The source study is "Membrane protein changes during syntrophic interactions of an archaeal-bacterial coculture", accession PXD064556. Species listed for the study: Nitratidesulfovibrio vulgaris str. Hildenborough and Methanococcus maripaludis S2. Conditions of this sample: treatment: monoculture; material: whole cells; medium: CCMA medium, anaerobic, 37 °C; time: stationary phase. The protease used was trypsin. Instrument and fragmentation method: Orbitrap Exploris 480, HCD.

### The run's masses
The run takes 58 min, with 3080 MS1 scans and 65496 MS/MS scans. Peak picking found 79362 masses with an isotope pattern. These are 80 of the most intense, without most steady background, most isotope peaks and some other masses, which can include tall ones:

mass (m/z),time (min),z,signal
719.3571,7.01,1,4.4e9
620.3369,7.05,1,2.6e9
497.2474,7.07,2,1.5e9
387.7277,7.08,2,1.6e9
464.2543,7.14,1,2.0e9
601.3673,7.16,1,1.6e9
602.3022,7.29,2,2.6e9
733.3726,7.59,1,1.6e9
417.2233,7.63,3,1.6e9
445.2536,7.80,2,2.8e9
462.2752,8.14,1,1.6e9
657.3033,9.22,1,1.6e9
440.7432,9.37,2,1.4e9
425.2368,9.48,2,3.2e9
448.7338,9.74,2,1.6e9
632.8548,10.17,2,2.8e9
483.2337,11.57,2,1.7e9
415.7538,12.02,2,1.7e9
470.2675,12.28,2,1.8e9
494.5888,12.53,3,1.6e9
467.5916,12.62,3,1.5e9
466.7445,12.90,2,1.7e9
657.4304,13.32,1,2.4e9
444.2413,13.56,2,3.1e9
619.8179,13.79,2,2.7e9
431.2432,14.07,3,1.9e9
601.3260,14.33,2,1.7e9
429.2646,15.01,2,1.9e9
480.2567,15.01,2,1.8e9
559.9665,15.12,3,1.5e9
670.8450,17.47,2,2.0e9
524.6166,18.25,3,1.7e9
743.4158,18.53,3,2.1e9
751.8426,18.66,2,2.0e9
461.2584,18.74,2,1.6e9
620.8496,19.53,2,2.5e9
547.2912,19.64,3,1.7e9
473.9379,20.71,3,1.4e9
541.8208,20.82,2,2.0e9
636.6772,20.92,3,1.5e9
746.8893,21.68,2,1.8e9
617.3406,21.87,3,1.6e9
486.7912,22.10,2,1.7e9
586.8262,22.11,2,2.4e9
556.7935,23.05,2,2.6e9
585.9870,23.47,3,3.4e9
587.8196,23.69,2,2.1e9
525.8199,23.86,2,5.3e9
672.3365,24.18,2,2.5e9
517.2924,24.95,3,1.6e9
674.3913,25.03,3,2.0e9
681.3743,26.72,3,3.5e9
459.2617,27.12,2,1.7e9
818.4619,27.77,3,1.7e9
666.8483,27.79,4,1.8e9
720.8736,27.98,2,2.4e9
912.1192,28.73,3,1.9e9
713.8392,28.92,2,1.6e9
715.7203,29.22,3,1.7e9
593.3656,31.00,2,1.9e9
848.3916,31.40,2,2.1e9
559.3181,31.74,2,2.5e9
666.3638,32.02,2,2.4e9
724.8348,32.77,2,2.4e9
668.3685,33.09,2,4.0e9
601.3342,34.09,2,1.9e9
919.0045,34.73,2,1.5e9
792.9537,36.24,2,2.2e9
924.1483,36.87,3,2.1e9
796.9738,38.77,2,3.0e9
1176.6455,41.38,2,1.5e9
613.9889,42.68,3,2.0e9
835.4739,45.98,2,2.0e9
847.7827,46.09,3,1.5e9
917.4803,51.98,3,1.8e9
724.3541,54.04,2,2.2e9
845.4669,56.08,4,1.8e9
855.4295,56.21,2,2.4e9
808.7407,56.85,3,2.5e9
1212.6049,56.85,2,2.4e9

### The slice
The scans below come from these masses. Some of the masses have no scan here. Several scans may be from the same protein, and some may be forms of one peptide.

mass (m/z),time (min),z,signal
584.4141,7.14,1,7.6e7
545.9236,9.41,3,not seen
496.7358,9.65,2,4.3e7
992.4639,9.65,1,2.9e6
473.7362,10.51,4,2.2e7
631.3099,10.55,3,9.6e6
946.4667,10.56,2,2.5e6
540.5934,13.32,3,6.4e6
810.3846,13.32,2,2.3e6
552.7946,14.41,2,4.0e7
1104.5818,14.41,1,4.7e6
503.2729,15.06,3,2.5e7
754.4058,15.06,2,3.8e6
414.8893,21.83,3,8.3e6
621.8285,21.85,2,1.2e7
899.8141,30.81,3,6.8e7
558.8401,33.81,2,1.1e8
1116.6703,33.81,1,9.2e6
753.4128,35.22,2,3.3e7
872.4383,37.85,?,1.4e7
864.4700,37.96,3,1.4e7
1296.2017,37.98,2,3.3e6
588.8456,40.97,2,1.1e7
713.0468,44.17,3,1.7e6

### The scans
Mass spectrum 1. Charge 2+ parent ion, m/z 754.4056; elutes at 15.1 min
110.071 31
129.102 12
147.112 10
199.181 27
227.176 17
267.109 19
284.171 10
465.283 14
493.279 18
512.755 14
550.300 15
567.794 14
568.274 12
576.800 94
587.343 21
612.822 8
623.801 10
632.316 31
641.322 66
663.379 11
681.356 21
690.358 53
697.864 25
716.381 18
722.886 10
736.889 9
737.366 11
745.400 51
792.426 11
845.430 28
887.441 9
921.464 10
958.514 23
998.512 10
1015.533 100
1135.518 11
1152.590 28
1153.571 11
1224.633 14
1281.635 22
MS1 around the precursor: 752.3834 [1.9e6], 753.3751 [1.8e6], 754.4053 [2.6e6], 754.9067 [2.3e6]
Rank 1: LIEHGLEEFRHK
Match probability: 99%
From: Anaerobic Ribonucleoside-triphosphate reductase (nrdD, Q6M0P2)
Labelled peaks:
110.071 31 immonium H
129.102 12 y1-H2O
147.112 10 y1
199.181 27 a2
227.176 17 b2
267.109 19 int EH
284.171 10 y2
465.283 14 a4
493.279 18 b4
512.755 14 n/a
550.300 15 b5
567.794 14 y9-H2O^2
568.274 12 n/a
576.800 94 y9^2
587.343 21 y4
612.822 8 b10^2
623.801 10 n/a
632.316 31 y10-H2O^2
641.322 66 y10^2
663.379 11 b6
681.356 21 b11^2
690.358 53 n/a
697.864 25 y11^2
716.381 18 y5
722.886 10 n/a
736.889 9 n/a
737.366 11 n/a
745.400 51 precursor-H2O^2
792.426 11 b7
845.430 28 y6
887.441 9 n/a
921.464 10 b8
958.514 23 y7
998.512 10 y8-NH3
1015.533 100 y8
1135.518 11 n/a
1152.590 28 y9
1153.571 11 n/a
1224.633 14 b10
1281.635 22 y10

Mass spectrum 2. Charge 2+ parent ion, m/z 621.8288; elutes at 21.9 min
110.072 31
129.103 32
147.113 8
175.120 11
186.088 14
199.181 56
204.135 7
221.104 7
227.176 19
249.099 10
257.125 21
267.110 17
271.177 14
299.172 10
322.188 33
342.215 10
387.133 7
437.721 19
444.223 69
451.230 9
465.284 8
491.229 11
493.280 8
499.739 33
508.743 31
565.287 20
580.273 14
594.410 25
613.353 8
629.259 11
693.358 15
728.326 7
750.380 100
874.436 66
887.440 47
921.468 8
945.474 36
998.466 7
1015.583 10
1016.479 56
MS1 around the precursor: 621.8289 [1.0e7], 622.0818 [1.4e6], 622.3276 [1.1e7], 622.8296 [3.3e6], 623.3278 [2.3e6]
Relative to scan 1, this peptide measures about 265.15 Da lighter. Recurring here: scan 1's b2, b4 and b8. Moved by the same mass: that scan's y4 to 322.188 (y2 here), y5 to 451.230 (y3 here), y6 to 580.273 (y4 here), y7 to 693.358 (y5 here), y8 to 750.380 (y6 here).
Rank 1: LIEHGLEEFR
Match probability: 99%
From: Anaerobic Ribonucleoside-triphosphate reductase (nrdD, Q6M0P2)
Labelled peaks:
110.072 31 immonium H
129.103 32 n/a
147.113 8 n/a
175.120 11 y1
186.088 14 n/a
199.181 56 a2
204.135 7 n/a
221.104 7 n/a
227.176 19 b2
249.099 10 int EH-H2O
257.125 21 n/a
267.110 17 int EH
271.177 14 n/a
299.172 10 n/a
322.188 33 y2
342.215 10 n/a
387.133 7 n/a
437.721 19 n/a
444.223 69 y7^2
451.230 9 y3
465.284 8 a4
491.229 11 n/a
493.280 8 b4
499.739 33 y8-H2O^2
508.743 31 y8^2
565.287 20 y9^2
580.273 14 y4
594.410 25 n/a
613.353 8 n/a
629.259 11 n/a
693.358 15 y5
728.326 7 n/a
750.380 100 y6
874.436 66 n/a
887.440 47 y7
921.468 8 b8
945.474 36 n/a
998.466 7 y8-H2O
1015.583 10 n/a
1016.479 56 y8

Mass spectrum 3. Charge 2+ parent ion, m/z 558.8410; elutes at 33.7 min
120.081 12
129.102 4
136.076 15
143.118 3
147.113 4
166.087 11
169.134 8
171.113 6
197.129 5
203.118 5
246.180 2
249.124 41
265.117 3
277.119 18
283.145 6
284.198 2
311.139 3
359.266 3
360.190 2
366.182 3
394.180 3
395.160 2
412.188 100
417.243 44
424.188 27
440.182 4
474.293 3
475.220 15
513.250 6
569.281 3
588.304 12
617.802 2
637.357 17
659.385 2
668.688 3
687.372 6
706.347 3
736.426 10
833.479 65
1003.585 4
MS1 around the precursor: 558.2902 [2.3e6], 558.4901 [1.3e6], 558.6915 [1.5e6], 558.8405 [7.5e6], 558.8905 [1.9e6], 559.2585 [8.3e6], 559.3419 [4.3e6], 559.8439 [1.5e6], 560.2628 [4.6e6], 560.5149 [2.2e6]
Rank 1: LGIPVYDIVK
Match probability: 99%
From: Anaerobic Ribonucleoside-triphosphate reductase (nrdD, Q6M0P2)
Labelled peaks:
120.081 12 n/a
129.102 4 y1-H2O
136.076 15 immonium Y
143.118 3 a2
147.113 4 y1
166.087 11 n/a
169.134 8 n/a
171.113 6 b2
197.129 5 n/a
203.118 5 n/a
246.180 2 y2
249.124 41 n/a
265.117 3 n/a
277.119 18 n/a
283.145 6 n/a
284.198 2 b3
311.139 3 n/a
359.266 3 y3
360.190 2 int PVY
366.182 3 n/a
394.180 3 n/a
395.160 2 n/a
412.188 100 n/a
417.243 44 y7^2
424.188 27 n/a
440.182 4 n/a
474.293 3 y4
475.220 15 int PVYD
513.250 6 n/a
569.281 3 n/a
588.304 12 int PVYDI
617.802 2 n/a
637.357 17 y5
659.385 2 n/a
668.688 3 n/a
687.372 6 int PVYDIV
706.347 3 n/a
736.426 10 y6
833.479 65 y7
1003.585 4 y9

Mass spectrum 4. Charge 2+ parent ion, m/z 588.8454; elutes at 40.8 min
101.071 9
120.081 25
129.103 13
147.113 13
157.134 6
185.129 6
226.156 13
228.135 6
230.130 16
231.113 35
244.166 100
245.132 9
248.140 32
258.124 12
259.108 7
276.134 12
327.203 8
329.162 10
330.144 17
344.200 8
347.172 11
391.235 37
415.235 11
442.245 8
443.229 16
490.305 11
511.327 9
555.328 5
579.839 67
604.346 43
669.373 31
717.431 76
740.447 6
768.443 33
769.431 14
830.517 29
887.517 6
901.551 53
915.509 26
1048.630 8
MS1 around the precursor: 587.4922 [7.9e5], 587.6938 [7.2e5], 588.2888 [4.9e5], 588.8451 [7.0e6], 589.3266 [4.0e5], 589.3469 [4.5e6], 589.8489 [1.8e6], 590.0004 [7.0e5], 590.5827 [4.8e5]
Rank 1: QFALLNVFPK
Match probability: 99%
From: Anaerobic Ribonucleoside-triphosphate reductase (nrdD, Q6M0P2)
Labelled peaks:
101.071 9 a1
120.081 25 immonium F
129.103 13 y1-H2O
147.113 13 y1
157.134 6 int AL-CO
185.129 6 int AL
226.156 13 y2-H2O
228.135 6 int LN
230.130 16 n/a
231.113 35 n/a
244.166 100 y2
245.132 9 n/a
248.140 32 a2
258.124 12 b2-H2O
259.108 7 b2-NH3
276.134 12 b2
327.203 8 int LNV
329.162 10 b3-H2O
330.144 17 b3-NH3
344.200 8 int VFP
347.172 11 b3
391.235 37 y3
415.235 11 n/a
442.245 8 b4-H2O
443.229 16 b4-NH3
490.305 11 y4
511.327 9 n/a
555.328 5 b5-H2O
579.839 67 precursor-H2O^2
604.346 43 y5
669.373 31 b6-H2O
717.431 76 y6
740.447 6 n/a
768.443 33 b7-H2O
769.431 14 b7-NH3
830.517 29 y7
887.517 6 n/a
901.551 53 y8
915.509 26 b8-H2O
1048.630 8 y9

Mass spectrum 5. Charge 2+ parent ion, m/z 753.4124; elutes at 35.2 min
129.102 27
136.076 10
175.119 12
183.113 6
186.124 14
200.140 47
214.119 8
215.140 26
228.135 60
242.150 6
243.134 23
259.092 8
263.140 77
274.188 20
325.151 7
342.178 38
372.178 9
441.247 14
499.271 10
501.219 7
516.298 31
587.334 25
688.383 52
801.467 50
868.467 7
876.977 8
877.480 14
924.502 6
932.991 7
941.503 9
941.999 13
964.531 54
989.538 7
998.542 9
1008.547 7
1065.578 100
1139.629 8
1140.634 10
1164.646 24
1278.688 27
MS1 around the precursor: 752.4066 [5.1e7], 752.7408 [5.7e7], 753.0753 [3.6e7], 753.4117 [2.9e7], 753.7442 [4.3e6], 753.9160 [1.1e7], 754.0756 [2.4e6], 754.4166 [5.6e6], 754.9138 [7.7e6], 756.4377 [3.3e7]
Rank 1: NLNVTYLTAPMIR
Match probability: 99%
From: Anaerobic Ribonucleoside-triphosphate reductase (nrdD, Q6M0P2)
Labelled peaks:
129.102 27 n/a
136.076 10 immonium Y
175.119 12 y1
183.113 6 n/a
186.124 14 int NV-CO
200.140 47 a2
214.119 8 int NV
215.140 26 int LT
228.135 60 b2
242.150 6 n/a
243.134 23 n/a
259.092 8 n/a
263.140 77 n/a
274.188 20 n/a
325.151 7 b3-NH3
342.178 38 b3
372.178 9 n/a
441.247 14 b4
499.271 10 y4-NH3
501.219 7 n/a
516.298 31 y4
587.334 25 y5
688.383 52 y6
801.467 50 y7
868.467 7 n/a
876.977 8 n/a
877.480 14 n/a
924.502 6 n/a
932.991 7 n/a
941.503 9 n/a
941.999 13 n/a
964.531 54 y8
989.538 7 n/a
998.542 9 n/a
1008.547 7 n/a
1065.578 100 y9
1139.629 8 n/a
1140.634 10 n/a
1164.646 24 y10
1278.688 27 y11

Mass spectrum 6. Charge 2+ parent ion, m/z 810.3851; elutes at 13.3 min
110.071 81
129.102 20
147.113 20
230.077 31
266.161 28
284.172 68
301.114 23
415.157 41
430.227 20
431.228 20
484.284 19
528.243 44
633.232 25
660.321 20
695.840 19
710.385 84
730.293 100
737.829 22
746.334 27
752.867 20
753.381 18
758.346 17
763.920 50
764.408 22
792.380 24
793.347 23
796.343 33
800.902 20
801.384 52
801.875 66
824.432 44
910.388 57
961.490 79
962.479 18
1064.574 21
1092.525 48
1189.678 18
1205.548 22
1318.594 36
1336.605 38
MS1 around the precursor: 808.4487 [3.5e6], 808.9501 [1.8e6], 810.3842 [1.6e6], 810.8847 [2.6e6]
Rank 1: DNANLMHNPESIHK
Match probability: 99%
From: Anaerobic Ribonucleoside-triphosphate reductase (nrdD, Q6M0P2)
Labelled peaks:
110.071 81 immonium H
129.102 20 y1-H2O
147.113 20 y1
230.077 31 b2
266.161 28 y2-H2O
284.172 68 y2
301.114 23 b3
415.157 41 b4
430.227 20 n/a
431.228 20 n/a
484.284 19 y4
528.243 44 b5
633.232 25 n/a
660.321 20 y11^2
695.840 19 y12^2
710.385 84 y6
730.293 100 n/a
737.829 22 n/a
746.334 27 n/a
752.867 20 y13^2
753.381 18 n/a
758.346 17 n/a
763.920 50 n/a
764.408 22 n/a
792.380 24 n/a
793.347 23 n/a
796.343 33 b7
800.902 20 n/a
801.384 52 precursor-H2O^2
801.875 66 precursor-NH3^2
824.432 44 y7
910.388 57 b8
961.490 79 y8
962.479 18 n/a
1064.574 21 n/a
1092.525 48 y9
1189.678 18 n/a
1205.548 22 n/a
1318.594 36 b12-H2O
1336.605 38 b12

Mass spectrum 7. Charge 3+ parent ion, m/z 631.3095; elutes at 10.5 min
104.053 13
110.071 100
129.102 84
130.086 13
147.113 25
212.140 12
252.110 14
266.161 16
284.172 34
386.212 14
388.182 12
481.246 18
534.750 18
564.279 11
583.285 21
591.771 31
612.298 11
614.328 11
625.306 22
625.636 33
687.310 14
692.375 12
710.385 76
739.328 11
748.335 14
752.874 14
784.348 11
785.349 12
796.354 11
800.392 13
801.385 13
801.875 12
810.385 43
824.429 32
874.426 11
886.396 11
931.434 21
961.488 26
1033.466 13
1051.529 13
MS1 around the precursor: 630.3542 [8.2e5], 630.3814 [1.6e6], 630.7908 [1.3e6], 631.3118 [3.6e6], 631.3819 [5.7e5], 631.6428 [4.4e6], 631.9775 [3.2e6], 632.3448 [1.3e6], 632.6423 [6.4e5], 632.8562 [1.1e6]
Against scan 6, the neutral mass is about 272.15 Da heavier. Recurring here: scan 6's y1, y2, y6, y7, y8 and y13^2. Shifted by that mass: scan 6's b4 to 687.310 (b7 here), b5 to 800.392 (b8 here).
Rank 1: GSKDNANLMHNPESIHK
Match probability: 99%
From: Anaerobic Ribonucleoside-triphosphate reductase (nrdD, Q6M0P2)
Labelled peaks:
104.053 13 immonium M
110.071 100 immonium H
129.102 84 y1-H2O
130.086 13 y1-NH3
147.113 25 y1
212.140 12 n/a
252.110 14 int HN
266.161 16 y2-H2O
284.172 34 y2
386.212 14 n/a
388.182 12 b4
481.246 18 y8^2
534.750 18 b10^2
564.279 11 int PESIH
583.285 21 n/a
591.771 31 b11^2
612.298 11 y16^3
614.328 11 n/a
625.306 22 precursor-H2O^3
625.636 33 precursor-NH3^3
687.310 14 b7
692.375 12 y6-H2O
710.385 76 y6
739.328 11 b14-H2O^2
748.335 14 b14^2
752.874 14 y13^2
784.348 11 n/a
785.349 12 n/a
796.354 11 n/a
800.392 13 b8
801.385 13 y14-H2O^2
801.875 12 y14-NH3^2
810.385 43 y14^2
824.429 32 y7
874.426 11 y15^2
886.396 11 n/a
931.434 21 b9
961.488 26 y8
1033.466 13 n/a
1051.529 13 n/a

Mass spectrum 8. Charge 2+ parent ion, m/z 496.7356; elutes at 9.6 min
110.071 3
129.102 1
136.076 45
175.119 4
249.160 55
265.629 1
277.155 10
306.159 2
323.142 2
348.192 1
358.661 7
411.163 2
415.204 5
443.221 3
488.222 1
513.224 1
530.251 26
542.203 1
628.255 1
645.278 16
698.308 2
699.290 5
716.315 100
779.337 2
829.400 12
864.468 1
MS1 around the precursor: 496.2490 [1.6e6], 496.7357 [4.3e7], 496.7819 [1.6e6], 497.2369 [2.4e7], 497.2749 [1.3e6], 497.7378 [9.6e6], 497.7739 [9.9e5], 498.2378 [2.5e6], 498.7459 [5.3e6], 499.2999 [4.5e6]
Rank 1: YIADSHMR
Match probability: 99%
From: Anaerobic Ribonucleoside-triphosphate reductase (nrdD, Q6M0P2)
Labelled peaks:
110.071 3 immonium H
129.102 1 n/a
136.076 45 immonium Y
175.119 4 y1
249.160 55 a2
265.629 1 y4^2
277.155 10 b2
306.159 2 y2
323.142 2 y5^2
348.192 1 b3
358.661 7 y6^2
411.163 2 int ADSH
415.204 5 y7^2
443.221 3 y3
488.222 1 precursor-NH3^2
513.224 1 y4-NH3
530.251 26 y4
542.203 1 n/a
628.255 1 y5-NH3
645.278 16 y5
698.308 2 y6-H2O
699.290 5 y6-NH3
716.315 100 y6
779.337 2 n/a
829.400 12 y7
864.468 1 n/a

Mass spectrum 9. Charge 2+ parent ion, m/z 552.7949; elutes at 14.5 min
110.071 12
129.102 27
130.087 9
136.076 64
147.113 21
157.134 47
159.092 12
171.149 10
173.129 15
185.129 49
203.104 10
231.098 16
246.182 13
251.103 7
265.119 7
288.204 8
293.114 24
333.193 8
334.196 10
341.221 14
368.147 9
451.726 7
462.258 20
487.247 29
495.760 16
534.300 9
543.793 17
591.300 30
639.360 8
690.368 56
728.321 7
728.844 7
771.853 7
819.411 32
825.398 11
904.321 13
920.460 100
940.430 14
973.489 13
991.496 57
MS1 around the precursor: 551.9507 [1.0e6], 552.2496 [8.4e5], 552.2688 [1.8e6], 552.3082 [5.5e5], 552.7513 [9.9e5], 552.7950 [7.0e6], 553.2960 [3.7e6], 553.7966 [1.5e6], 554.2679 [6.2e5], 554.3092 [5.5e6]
Rank 1: IATEVESEVK
Match probability: 99%
From: Anaerobic Ribonucleoside-triphosphate reductase (nrdD, Q6M0P2)
Labelled peaks:
110.071 12 n/a
129.102 27 y1-H2O
130.087 9 y1-NH3
136.076 64 n/a
147.113 21 y1
157.134 47 a2
159.092 12 n/a
171.149 10 n/a
173.129 15 n/a
185.129 49 b2
203.104 10 int TE-CO
231.098 16 int TE
246.182 13 y2
251.103 7 n/a
265.119 7 n/a
288.204 8 n/a
293.114 24 n/a
333.193 8 n/a
334.196 10 n/a
341.221 14 n/a
368.147 9 n/a
451.726 7 y8-H2O^2
462.258 20 y4
487.247 29 y9-H2O^2
495.760 16 n/a
534.300 9 n/a
543.793 17 precursor-H2O^2
591.300 30 y5
639.360 8 n/a
690.368 56 y6
728.321 7 n/a
728.844 7 n/a
771.853 7 n/a
819.411 32 y7
825.398 11 n/a
904.321 13 n/a
920.460 100 y8
940.430 14 n/a
973.489 13 y9-H2O
991.496 57 y9

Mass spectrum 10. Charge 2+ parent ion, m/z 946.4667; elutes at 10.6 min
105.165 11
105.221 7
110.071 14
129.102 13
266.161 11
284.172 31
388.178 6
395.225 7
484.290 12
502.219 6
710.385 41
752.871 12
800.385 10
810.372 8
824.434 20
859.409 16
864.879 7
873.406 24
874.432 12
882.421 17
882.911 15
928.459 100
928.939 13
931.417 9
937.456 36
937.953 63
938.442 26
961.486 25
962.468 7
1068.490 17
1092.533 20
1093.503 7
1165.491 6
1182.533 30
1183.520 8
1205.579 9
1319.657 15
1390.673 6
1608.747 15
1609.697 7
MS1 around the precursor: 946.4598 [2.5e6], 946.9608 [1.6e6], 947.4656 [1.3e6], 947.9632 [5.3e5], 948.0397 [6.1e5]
Same neutral mass as scan 7, in a different charge state and at about the same time. The peaks in common include scan 7's b8, b9, y2, y6, y7, y8, y13^2 and y15^2.
Rank 1: GSKDNANLMHNPESIHK
Match probability: 99%
From: Anaerobic Ribonucleoside-triphosphate reductase (nrdD, Q6M0P2)
Labelled peaks:
105.165 11 n/a
105.221 7 n/a
110.071 14 immonium H
129.102 13 y1-H2O
266.161 11 y2-H2O
284.172 31 y2
388.178 6 b4
395.225 7 n/a
484.290 12 y4
502.219 6 b5
710.385 41 y6
752.871 12 y13^2
800.385 10 b8
810.372 8 n/a
824.434 20 y7
859.409 16 n/a
864.879 7 n/a
873.406 24 b16^2
874.432 12 y15^2
882.421 17 n/a
882.911 15 n/a
928.459 100 n/a
928.939 13 n/a
931.417 9 b9
937.456 36 precursor-H2O^2
937.953 63 precursor-NH3^2
938.442 26 n/a
961.486 25 y8
962.468 7 n/a
1068.490 17 b10
1092.533 20 y9
1093.503 7 n/a
1165.491 6 b11-NH3
1182.533 30 b11
1183.520 8 n/a
1205.579 9 n/a
1319.657 15 y11
1390.673 6 y12
1608.747 15 b15
1609.697 7 n/a

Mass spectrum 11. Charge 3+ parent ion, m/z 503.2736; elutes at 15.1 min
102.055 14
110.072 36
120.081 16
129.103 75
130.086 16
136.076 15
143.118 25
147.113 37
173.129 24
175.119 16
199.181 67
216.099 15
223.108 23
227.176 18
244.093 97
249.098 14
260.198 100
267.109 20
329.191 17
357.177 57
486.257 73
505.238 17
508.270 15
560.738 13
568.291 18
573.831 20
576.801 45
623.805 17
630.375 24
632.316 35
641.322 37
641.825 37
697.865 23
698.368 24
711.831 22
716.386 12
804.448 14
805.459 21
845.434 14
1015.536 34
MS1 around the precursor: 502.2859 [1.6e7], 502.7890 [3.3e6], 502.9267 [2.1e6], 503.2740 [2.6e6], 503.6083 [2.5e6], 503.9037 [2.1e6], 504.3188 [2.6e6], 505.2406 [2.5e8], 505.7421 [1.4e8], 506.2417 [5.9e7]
Same neutral mass as scan 1, at another charge and at about the same time. The peaks in common include scan 1's b2, y1, y5, y6, y8, y9^2, y10^2 and y11^2.
Rank 1: LIEHGLEEFRHK
Match probability: 99%
From: Anaerobic Ribonucleoside-triphosphate reductase (nrdD, Q6M0P2)
Labelled peaks:
102.055 14 immonium E
110.072 36 immonium H
120.081 16 immonium F
129.103 75 y1-H2O
130.086 16 y1-NH3
136.076 15 n/a
143.118 25 n/a
147.113 37 y1
173.129 24 n/a
175.119 16 n/a
199.181 67 a2
216.099 15 n/a
223.108 23 n/a
227.176 18 b2
244.093 97 n/a
249.098 14 n/a
260.198 100 n/a
267.109 20 n/a
329.191 17 n/a
357.177 57 n/a
486.257 73 n/a
505.238 17 n/a
508.270 15 y8^2
560.738 13 n/a
568.291 18 y9-NH3^2
573.831 20 n/a
576.801 45 y9^2
623.805 17 n/a
630.375 24 n/a
632.316 35 y10-H2O^2
641.322 37 y10^2
641.825 37 y10^2 iso1
697.865 23 y11^2
698.368 24 y11^2 iso1
711.831 22 n/a
716.386 12 y5
804.448 14 n/a
805.459 21 n/a
845.434 14 y6
1015.536 34 y8

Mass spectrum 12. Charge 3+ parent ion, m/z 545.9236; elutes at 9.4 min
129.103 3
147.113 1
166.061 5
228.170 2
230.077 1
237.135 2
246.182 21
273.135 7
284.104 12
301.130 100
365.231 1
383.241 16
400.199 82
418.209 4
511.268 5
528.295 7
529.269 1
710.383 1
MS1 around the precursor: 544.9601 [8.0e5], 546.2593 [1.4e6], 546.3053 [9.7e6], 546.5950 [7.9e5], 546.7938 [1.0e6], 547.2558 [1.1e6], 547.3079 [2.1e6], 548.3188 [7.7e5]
Compared with scan 6, this peptide measures about 15.99 Da heavier. Shared peaks include that scan's b2, y1 and y6.
Rank 1: DNANLM[+15.9949]HNPESIHK
Match probability: 60%
From: Anaerobic Ribonucleoside-triphosphate reductase (nrdD, Q6M0P2), if the peptide is right
Labelled peaks:
129.103 3 y1-H2O
147.113 1 y1
166.061 5 n/a
228.170 2 n/a
230.077 1 b2
237.135 2 n/a
246.182 21 n/a
273.135 7 n/a
284.104 12 n/a
301.130 100 n/a
365.231 1 n/a
383.241 16 n/a
400.199 82 n/a
418.209 4 n/a
511.268 5 n/a
528.295 7 n/a
529.269 1 n/a
710.383 1 y6

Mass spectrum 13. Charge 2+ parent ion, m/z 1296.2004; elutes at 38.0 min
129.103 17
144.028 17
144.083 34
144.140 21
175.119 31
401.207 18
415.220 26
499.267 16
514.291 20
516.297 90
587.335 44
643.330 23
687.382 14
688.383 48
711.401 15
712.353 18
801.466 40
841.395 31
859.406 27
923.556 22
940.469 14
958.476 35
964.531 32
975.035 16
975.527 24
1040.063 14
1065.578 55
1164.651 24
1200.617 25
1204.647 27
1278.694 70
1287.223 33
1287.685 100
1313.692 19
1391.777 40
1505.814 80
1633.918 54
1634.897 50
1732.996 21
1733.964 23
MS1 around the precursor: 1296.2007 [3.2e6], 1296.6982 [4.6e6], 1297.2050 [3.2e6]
Relative to scan 5, this peptide measures about 1085.58 Da heavier. Shared peaks include that scan's y4, y5, y6, y7, y8, y9, y10 and y11. Moved by the same mass: scan 5's b2 to 1313.692 (b12 here).
Rank 1: IATEVESEVKNLNVTYLTAPMIR
Match probability: 99%
From: Anaerobic Ribonucleoside-triphosphate reductase (nrdD, Q6M0P2)
Labelled peaks:
129.103 17 n/a
144.028 17 n/a
144.083 34 n/a
144.140 21 n/a
175.119 31 y1
401.207 18 int ATEV
415.220 26 b4
499.267 16 y4-NH3
514.291 20 b5
516.297 90 y4
587.335 44 y5
643.330 23 b6
687.382 14 y12-H2O^2
688.383 48 y6
711.401 15 n/a
712.353 18 b7-H2O
801.466 40 y7
841.395 31 b8-H2O
859.406 27 b8
923.556 22 n/a
940.469 14 b9-H2O
958.476 35 b9
964.531 32 y8
975.035 16 y17^2
975.527 24 n/a
1040.063 14 n/a
1065.578 55 y9
1164.651 24 y10
1200.617 25 b11
1204.647 27 n/a
1278.694 70 y11
1287.223 33 n/a
1287.685 100 precursor-NH3^2
1313.692 19 b12
1391.777 40 y12
1505.814 80 y13
1633.918 54 y14
1634.897 50 n/a
1732.996 21 y15
1733.964 23 n/a

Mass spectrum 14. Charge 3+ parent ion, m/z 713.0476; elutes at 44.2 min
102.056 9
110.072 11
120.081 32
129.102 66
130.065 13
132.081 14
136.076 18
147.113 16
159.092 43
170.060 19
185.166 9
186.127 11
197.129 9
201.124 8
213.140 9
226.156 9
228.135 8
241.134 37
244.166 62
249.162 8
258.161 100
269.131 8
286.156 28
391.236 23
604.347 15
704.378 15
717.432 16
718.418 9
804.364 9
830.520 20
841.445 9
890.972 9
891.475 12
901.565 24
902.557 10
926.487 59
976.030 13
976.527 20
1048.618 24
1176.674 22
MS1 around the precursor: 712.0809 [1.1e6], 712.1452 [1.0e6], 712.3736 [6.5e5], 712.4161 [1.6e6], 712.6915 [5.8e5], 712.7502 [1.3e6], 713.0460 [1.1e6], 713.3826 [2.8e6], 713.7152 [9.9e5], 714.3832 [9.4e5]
Relative to scan 4, the neutral mass is about 960.44 Da heavier. Recurring here: scan 4's y1, y2, y3, y5, y6, y7, y8 and y9.
Rank 1: WVADETMKQFALLNVFPK
Match probability: 99%
From: Anaerobic Ribonucleoside-triphosphate reductase (nrdD, Q6M0P2)
Labelled peaks:
102.056 9 immonium E
110.072 11 n/a
120.081 32 immonium F
129.102 66 y1-H2O
130.065 13 n/a
132.081 14 n/a
136.076 18 n/a
147.113 16 y1
159.092 43 immonium W
170.060 19 n/a
185.166 9 n/a
186.127 11 n/a
197.129 9 n/a
201.124 8 n/a
213.140 9 n/a
226.156 9 y2-H2O
228.135 8 int LN
241.134 37 n/a
244.166 62 y2
249.162 8 n/a
258.161 100 a2
269.131 8 n/a
286.156 28 b2
391.236 23 y3
604.347 15 y5
704.378 15 n/a
717.432 16 y6
718.418 9 y12^2
804.364 9 n/a
830.520 20 y7
841.445 9 n/a
890.972 9 y15^2
891.475 12 y15^2 iso1
901.565 24 y8
902.557 10 n/a
926.487 59 y16^2
976.030 13 y17^2
976.527 20 y17^2 iso1
1048.618 24 y9
1176.674 22 y10

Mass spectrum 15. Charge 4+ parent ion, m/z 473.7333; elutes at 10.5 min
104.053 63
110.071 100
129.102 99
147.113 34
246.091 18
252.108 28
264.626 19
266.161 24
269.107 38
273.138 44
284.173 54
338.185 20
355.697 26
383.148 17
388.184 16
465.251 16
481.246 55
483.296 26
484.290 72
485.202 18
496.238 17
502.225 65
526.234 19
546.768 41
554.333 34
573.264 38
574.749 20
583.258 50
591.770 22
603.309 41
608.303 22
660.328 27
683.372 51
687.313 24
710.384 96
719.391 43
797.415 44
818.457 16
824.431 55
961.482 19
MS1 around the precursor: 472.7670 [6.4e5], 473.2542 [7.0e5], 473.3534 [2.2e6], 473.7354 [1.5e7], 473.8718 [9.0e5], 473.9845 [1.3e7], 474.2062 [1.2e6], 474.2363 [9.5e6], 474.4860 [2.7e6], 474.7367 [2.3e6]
The same neutral mass as scan 7, at another charge and at about the same time. Recurring here: scan 7's b7, b11^2, y1, y2, y6, y7, y8 and y8^2.
Rank 1: GSKDNANLMHNPESIHK
Match probability: 99%
From: Anaerobic Ribonucleoside-triphosphate reductase (nrdD, Q6M0P2)
Labelled peaks:
104.053 63 immonium M
110.071 100 immonium H
129.102 99 y1-H2O
147.113 34 y1
246.091 18 n/a
252.108 28 int HN
264.626 19 n/a
266.161 24 y2-H2O
269.107 38 int MH
273.138 44 n/a
284.173 54 y2
338.185 20 int SIH
355.697 26 y6^2
383.148 17 int MHN
388.184 16 b4
465.251 16 n/a
481.246 55 y8^2
483.296 26 n/a
484.290 72 y4
485.202 18 b5-NH3
496.238 17 int NLMH
502.225 65 b5
526.234 19 b10-NH3^2
546.768 41 y9^2
554.333 34 n/a
573.264 38 b6
574.749 20 n/a
583.258 50 b11-NH3^2
591.770 22 b11^2
603.309 41 y10^2
608.303 22 n/a
660.328 27 y11^2
683.372 51 n/a
687.313 24 b7
710.384 96 y6
719.391 43 n/a
797.415 44 n/a
818.457 16 n/a
824.431 55 y7
961.482 19 y8

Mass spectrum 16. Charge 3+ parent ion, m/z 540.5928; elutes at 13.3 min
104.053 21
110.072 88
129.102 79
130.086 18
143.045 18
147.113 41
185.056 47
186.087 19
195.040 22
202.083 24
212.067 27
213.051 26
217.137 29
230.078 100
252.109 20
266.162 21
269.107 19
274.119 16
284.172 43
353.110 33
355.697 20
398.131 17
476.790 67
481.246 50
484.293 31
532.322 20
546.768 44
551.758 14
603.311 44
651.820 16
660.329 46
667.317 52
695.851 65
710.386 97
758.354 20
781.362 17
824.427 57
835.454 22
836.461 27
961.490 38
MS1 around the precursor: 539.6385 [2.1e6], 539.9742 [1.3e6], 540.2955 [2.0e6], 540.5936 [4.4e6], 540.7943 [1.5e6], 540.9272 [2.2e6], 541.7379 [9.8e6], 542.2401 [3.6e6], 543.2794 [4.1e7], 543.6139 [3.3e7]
Same neutral mass as scan 6, in a different charge state and at about the same time. Shared peaks include that scan's y1, y2, y4, y6, y7, y8, y11^2 and y12^2.
Rank 1: DNANLMHNPESIHK
Match probability: 99%
From: Anaerobic Ribonucleoside-triphosphate reductase (nrdD, Q6M0P2)
Labelled peaks:
104.053 21 immonium M
110.072 88 immonium H
129.102 79 y1-H2O
130.086 18 y1-NH3
143.045 18 n/a
147.113 41 y1
185.056 47 n/a
186.087 19 int NA
195.040 22 n/a
202.083 24 a2
212.067 27 b2-H2O
213.051 26 b2-NH3
217.137 29 n/a
230.078 100 b2
252.109 20 int HN
266.162 21 y2-H2O
269.107 19 int MH
274.119 16 n/a
284.172 43 y2
353.110 33 n/a
355.697 20 y6^2
398.131 17 b4-NH3
476.790 67 n/a
481.246 50 y8^2
484.293 31 y4
532.322 20 n/a
546.768 44 y9^2
551.758 14 n/a
603.311 44 y10^2
651.820 16 y11-NH3^2
660.329 46 y11^2
667.317 52 n/a
695.851 65 y12^2
710.386 97 y6
758.354 20 n/a
781.362 17 n/a
824.427 57 y7
835.454 22 n/a
836.461 27 n/a
961.490 38 y8

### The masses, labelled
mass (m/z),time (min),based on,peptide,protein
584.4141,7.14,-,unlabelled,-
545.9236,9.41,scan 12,DNANLM[+15.9949]HNPESIHK (uncertain),"nrdD, if the peptide is right"
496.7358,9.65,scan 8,YIADSHMR,nrdD
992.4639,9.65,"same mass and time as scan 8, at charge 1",YIADSHMR,nrdD
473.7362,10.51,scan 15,GSKDNANLMHNPESIHK,nrdD
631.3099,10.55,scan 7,GSKDNANLMHNPESIHK,nrdD
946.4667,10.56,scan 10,GSKDNANLMHNPESIHK,nrdD
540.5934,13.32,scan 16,DNANLMHNPESIHK,nrdD
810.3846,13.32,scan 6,DNANLMHNPESIHK,nrdD
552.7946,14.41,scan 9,IATEVESEVK,nrdD
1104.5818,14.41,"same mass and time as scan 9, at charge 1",IATEVESEVK,nrdD
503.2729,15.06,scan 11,LIEHGLEEFRHK,nrdD
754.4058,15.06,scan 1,LIEHGLEEFRHK,nrdD
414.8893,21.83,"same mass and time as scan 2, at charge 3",LIEHGLEEFR,nrdD
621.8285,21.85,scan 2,LIEHGLEEFR,nrdD
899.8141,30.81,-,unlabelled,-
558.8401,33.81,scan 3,LGIPVYDIVK,nrdD
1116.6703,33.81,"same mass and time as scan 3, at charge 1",LGIPVYDIVK,nrdD
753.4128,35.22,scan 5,NLNVTYLTAPMIR,nrdD
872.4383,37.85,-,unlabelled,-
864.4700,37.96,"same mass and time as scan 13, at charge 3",IATEVESEVKNLNVTYLTAPMIR,nrdD
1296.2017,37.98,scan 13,IATEVESEVKNLNVTYLTAPMIR,nrdD
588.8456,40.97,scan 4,QFALLNVFPK,nrdD
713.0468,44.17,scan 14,WVADETMKQFALLNVFPK,nrdD

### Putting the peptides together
- Scans 1, 2, 3, 4, 5, 6, 7, 8, 9, 10, 11, 13, 14, 15 and 16: 11 peptides of Anaerobic Ribonucleoside-triphosphate reductase (nrdD, Q6M0P2). These scans cover residues 127-149, 156-167, 171-180 and 185-227 of its 770 residues. Scan 12 may belong here too.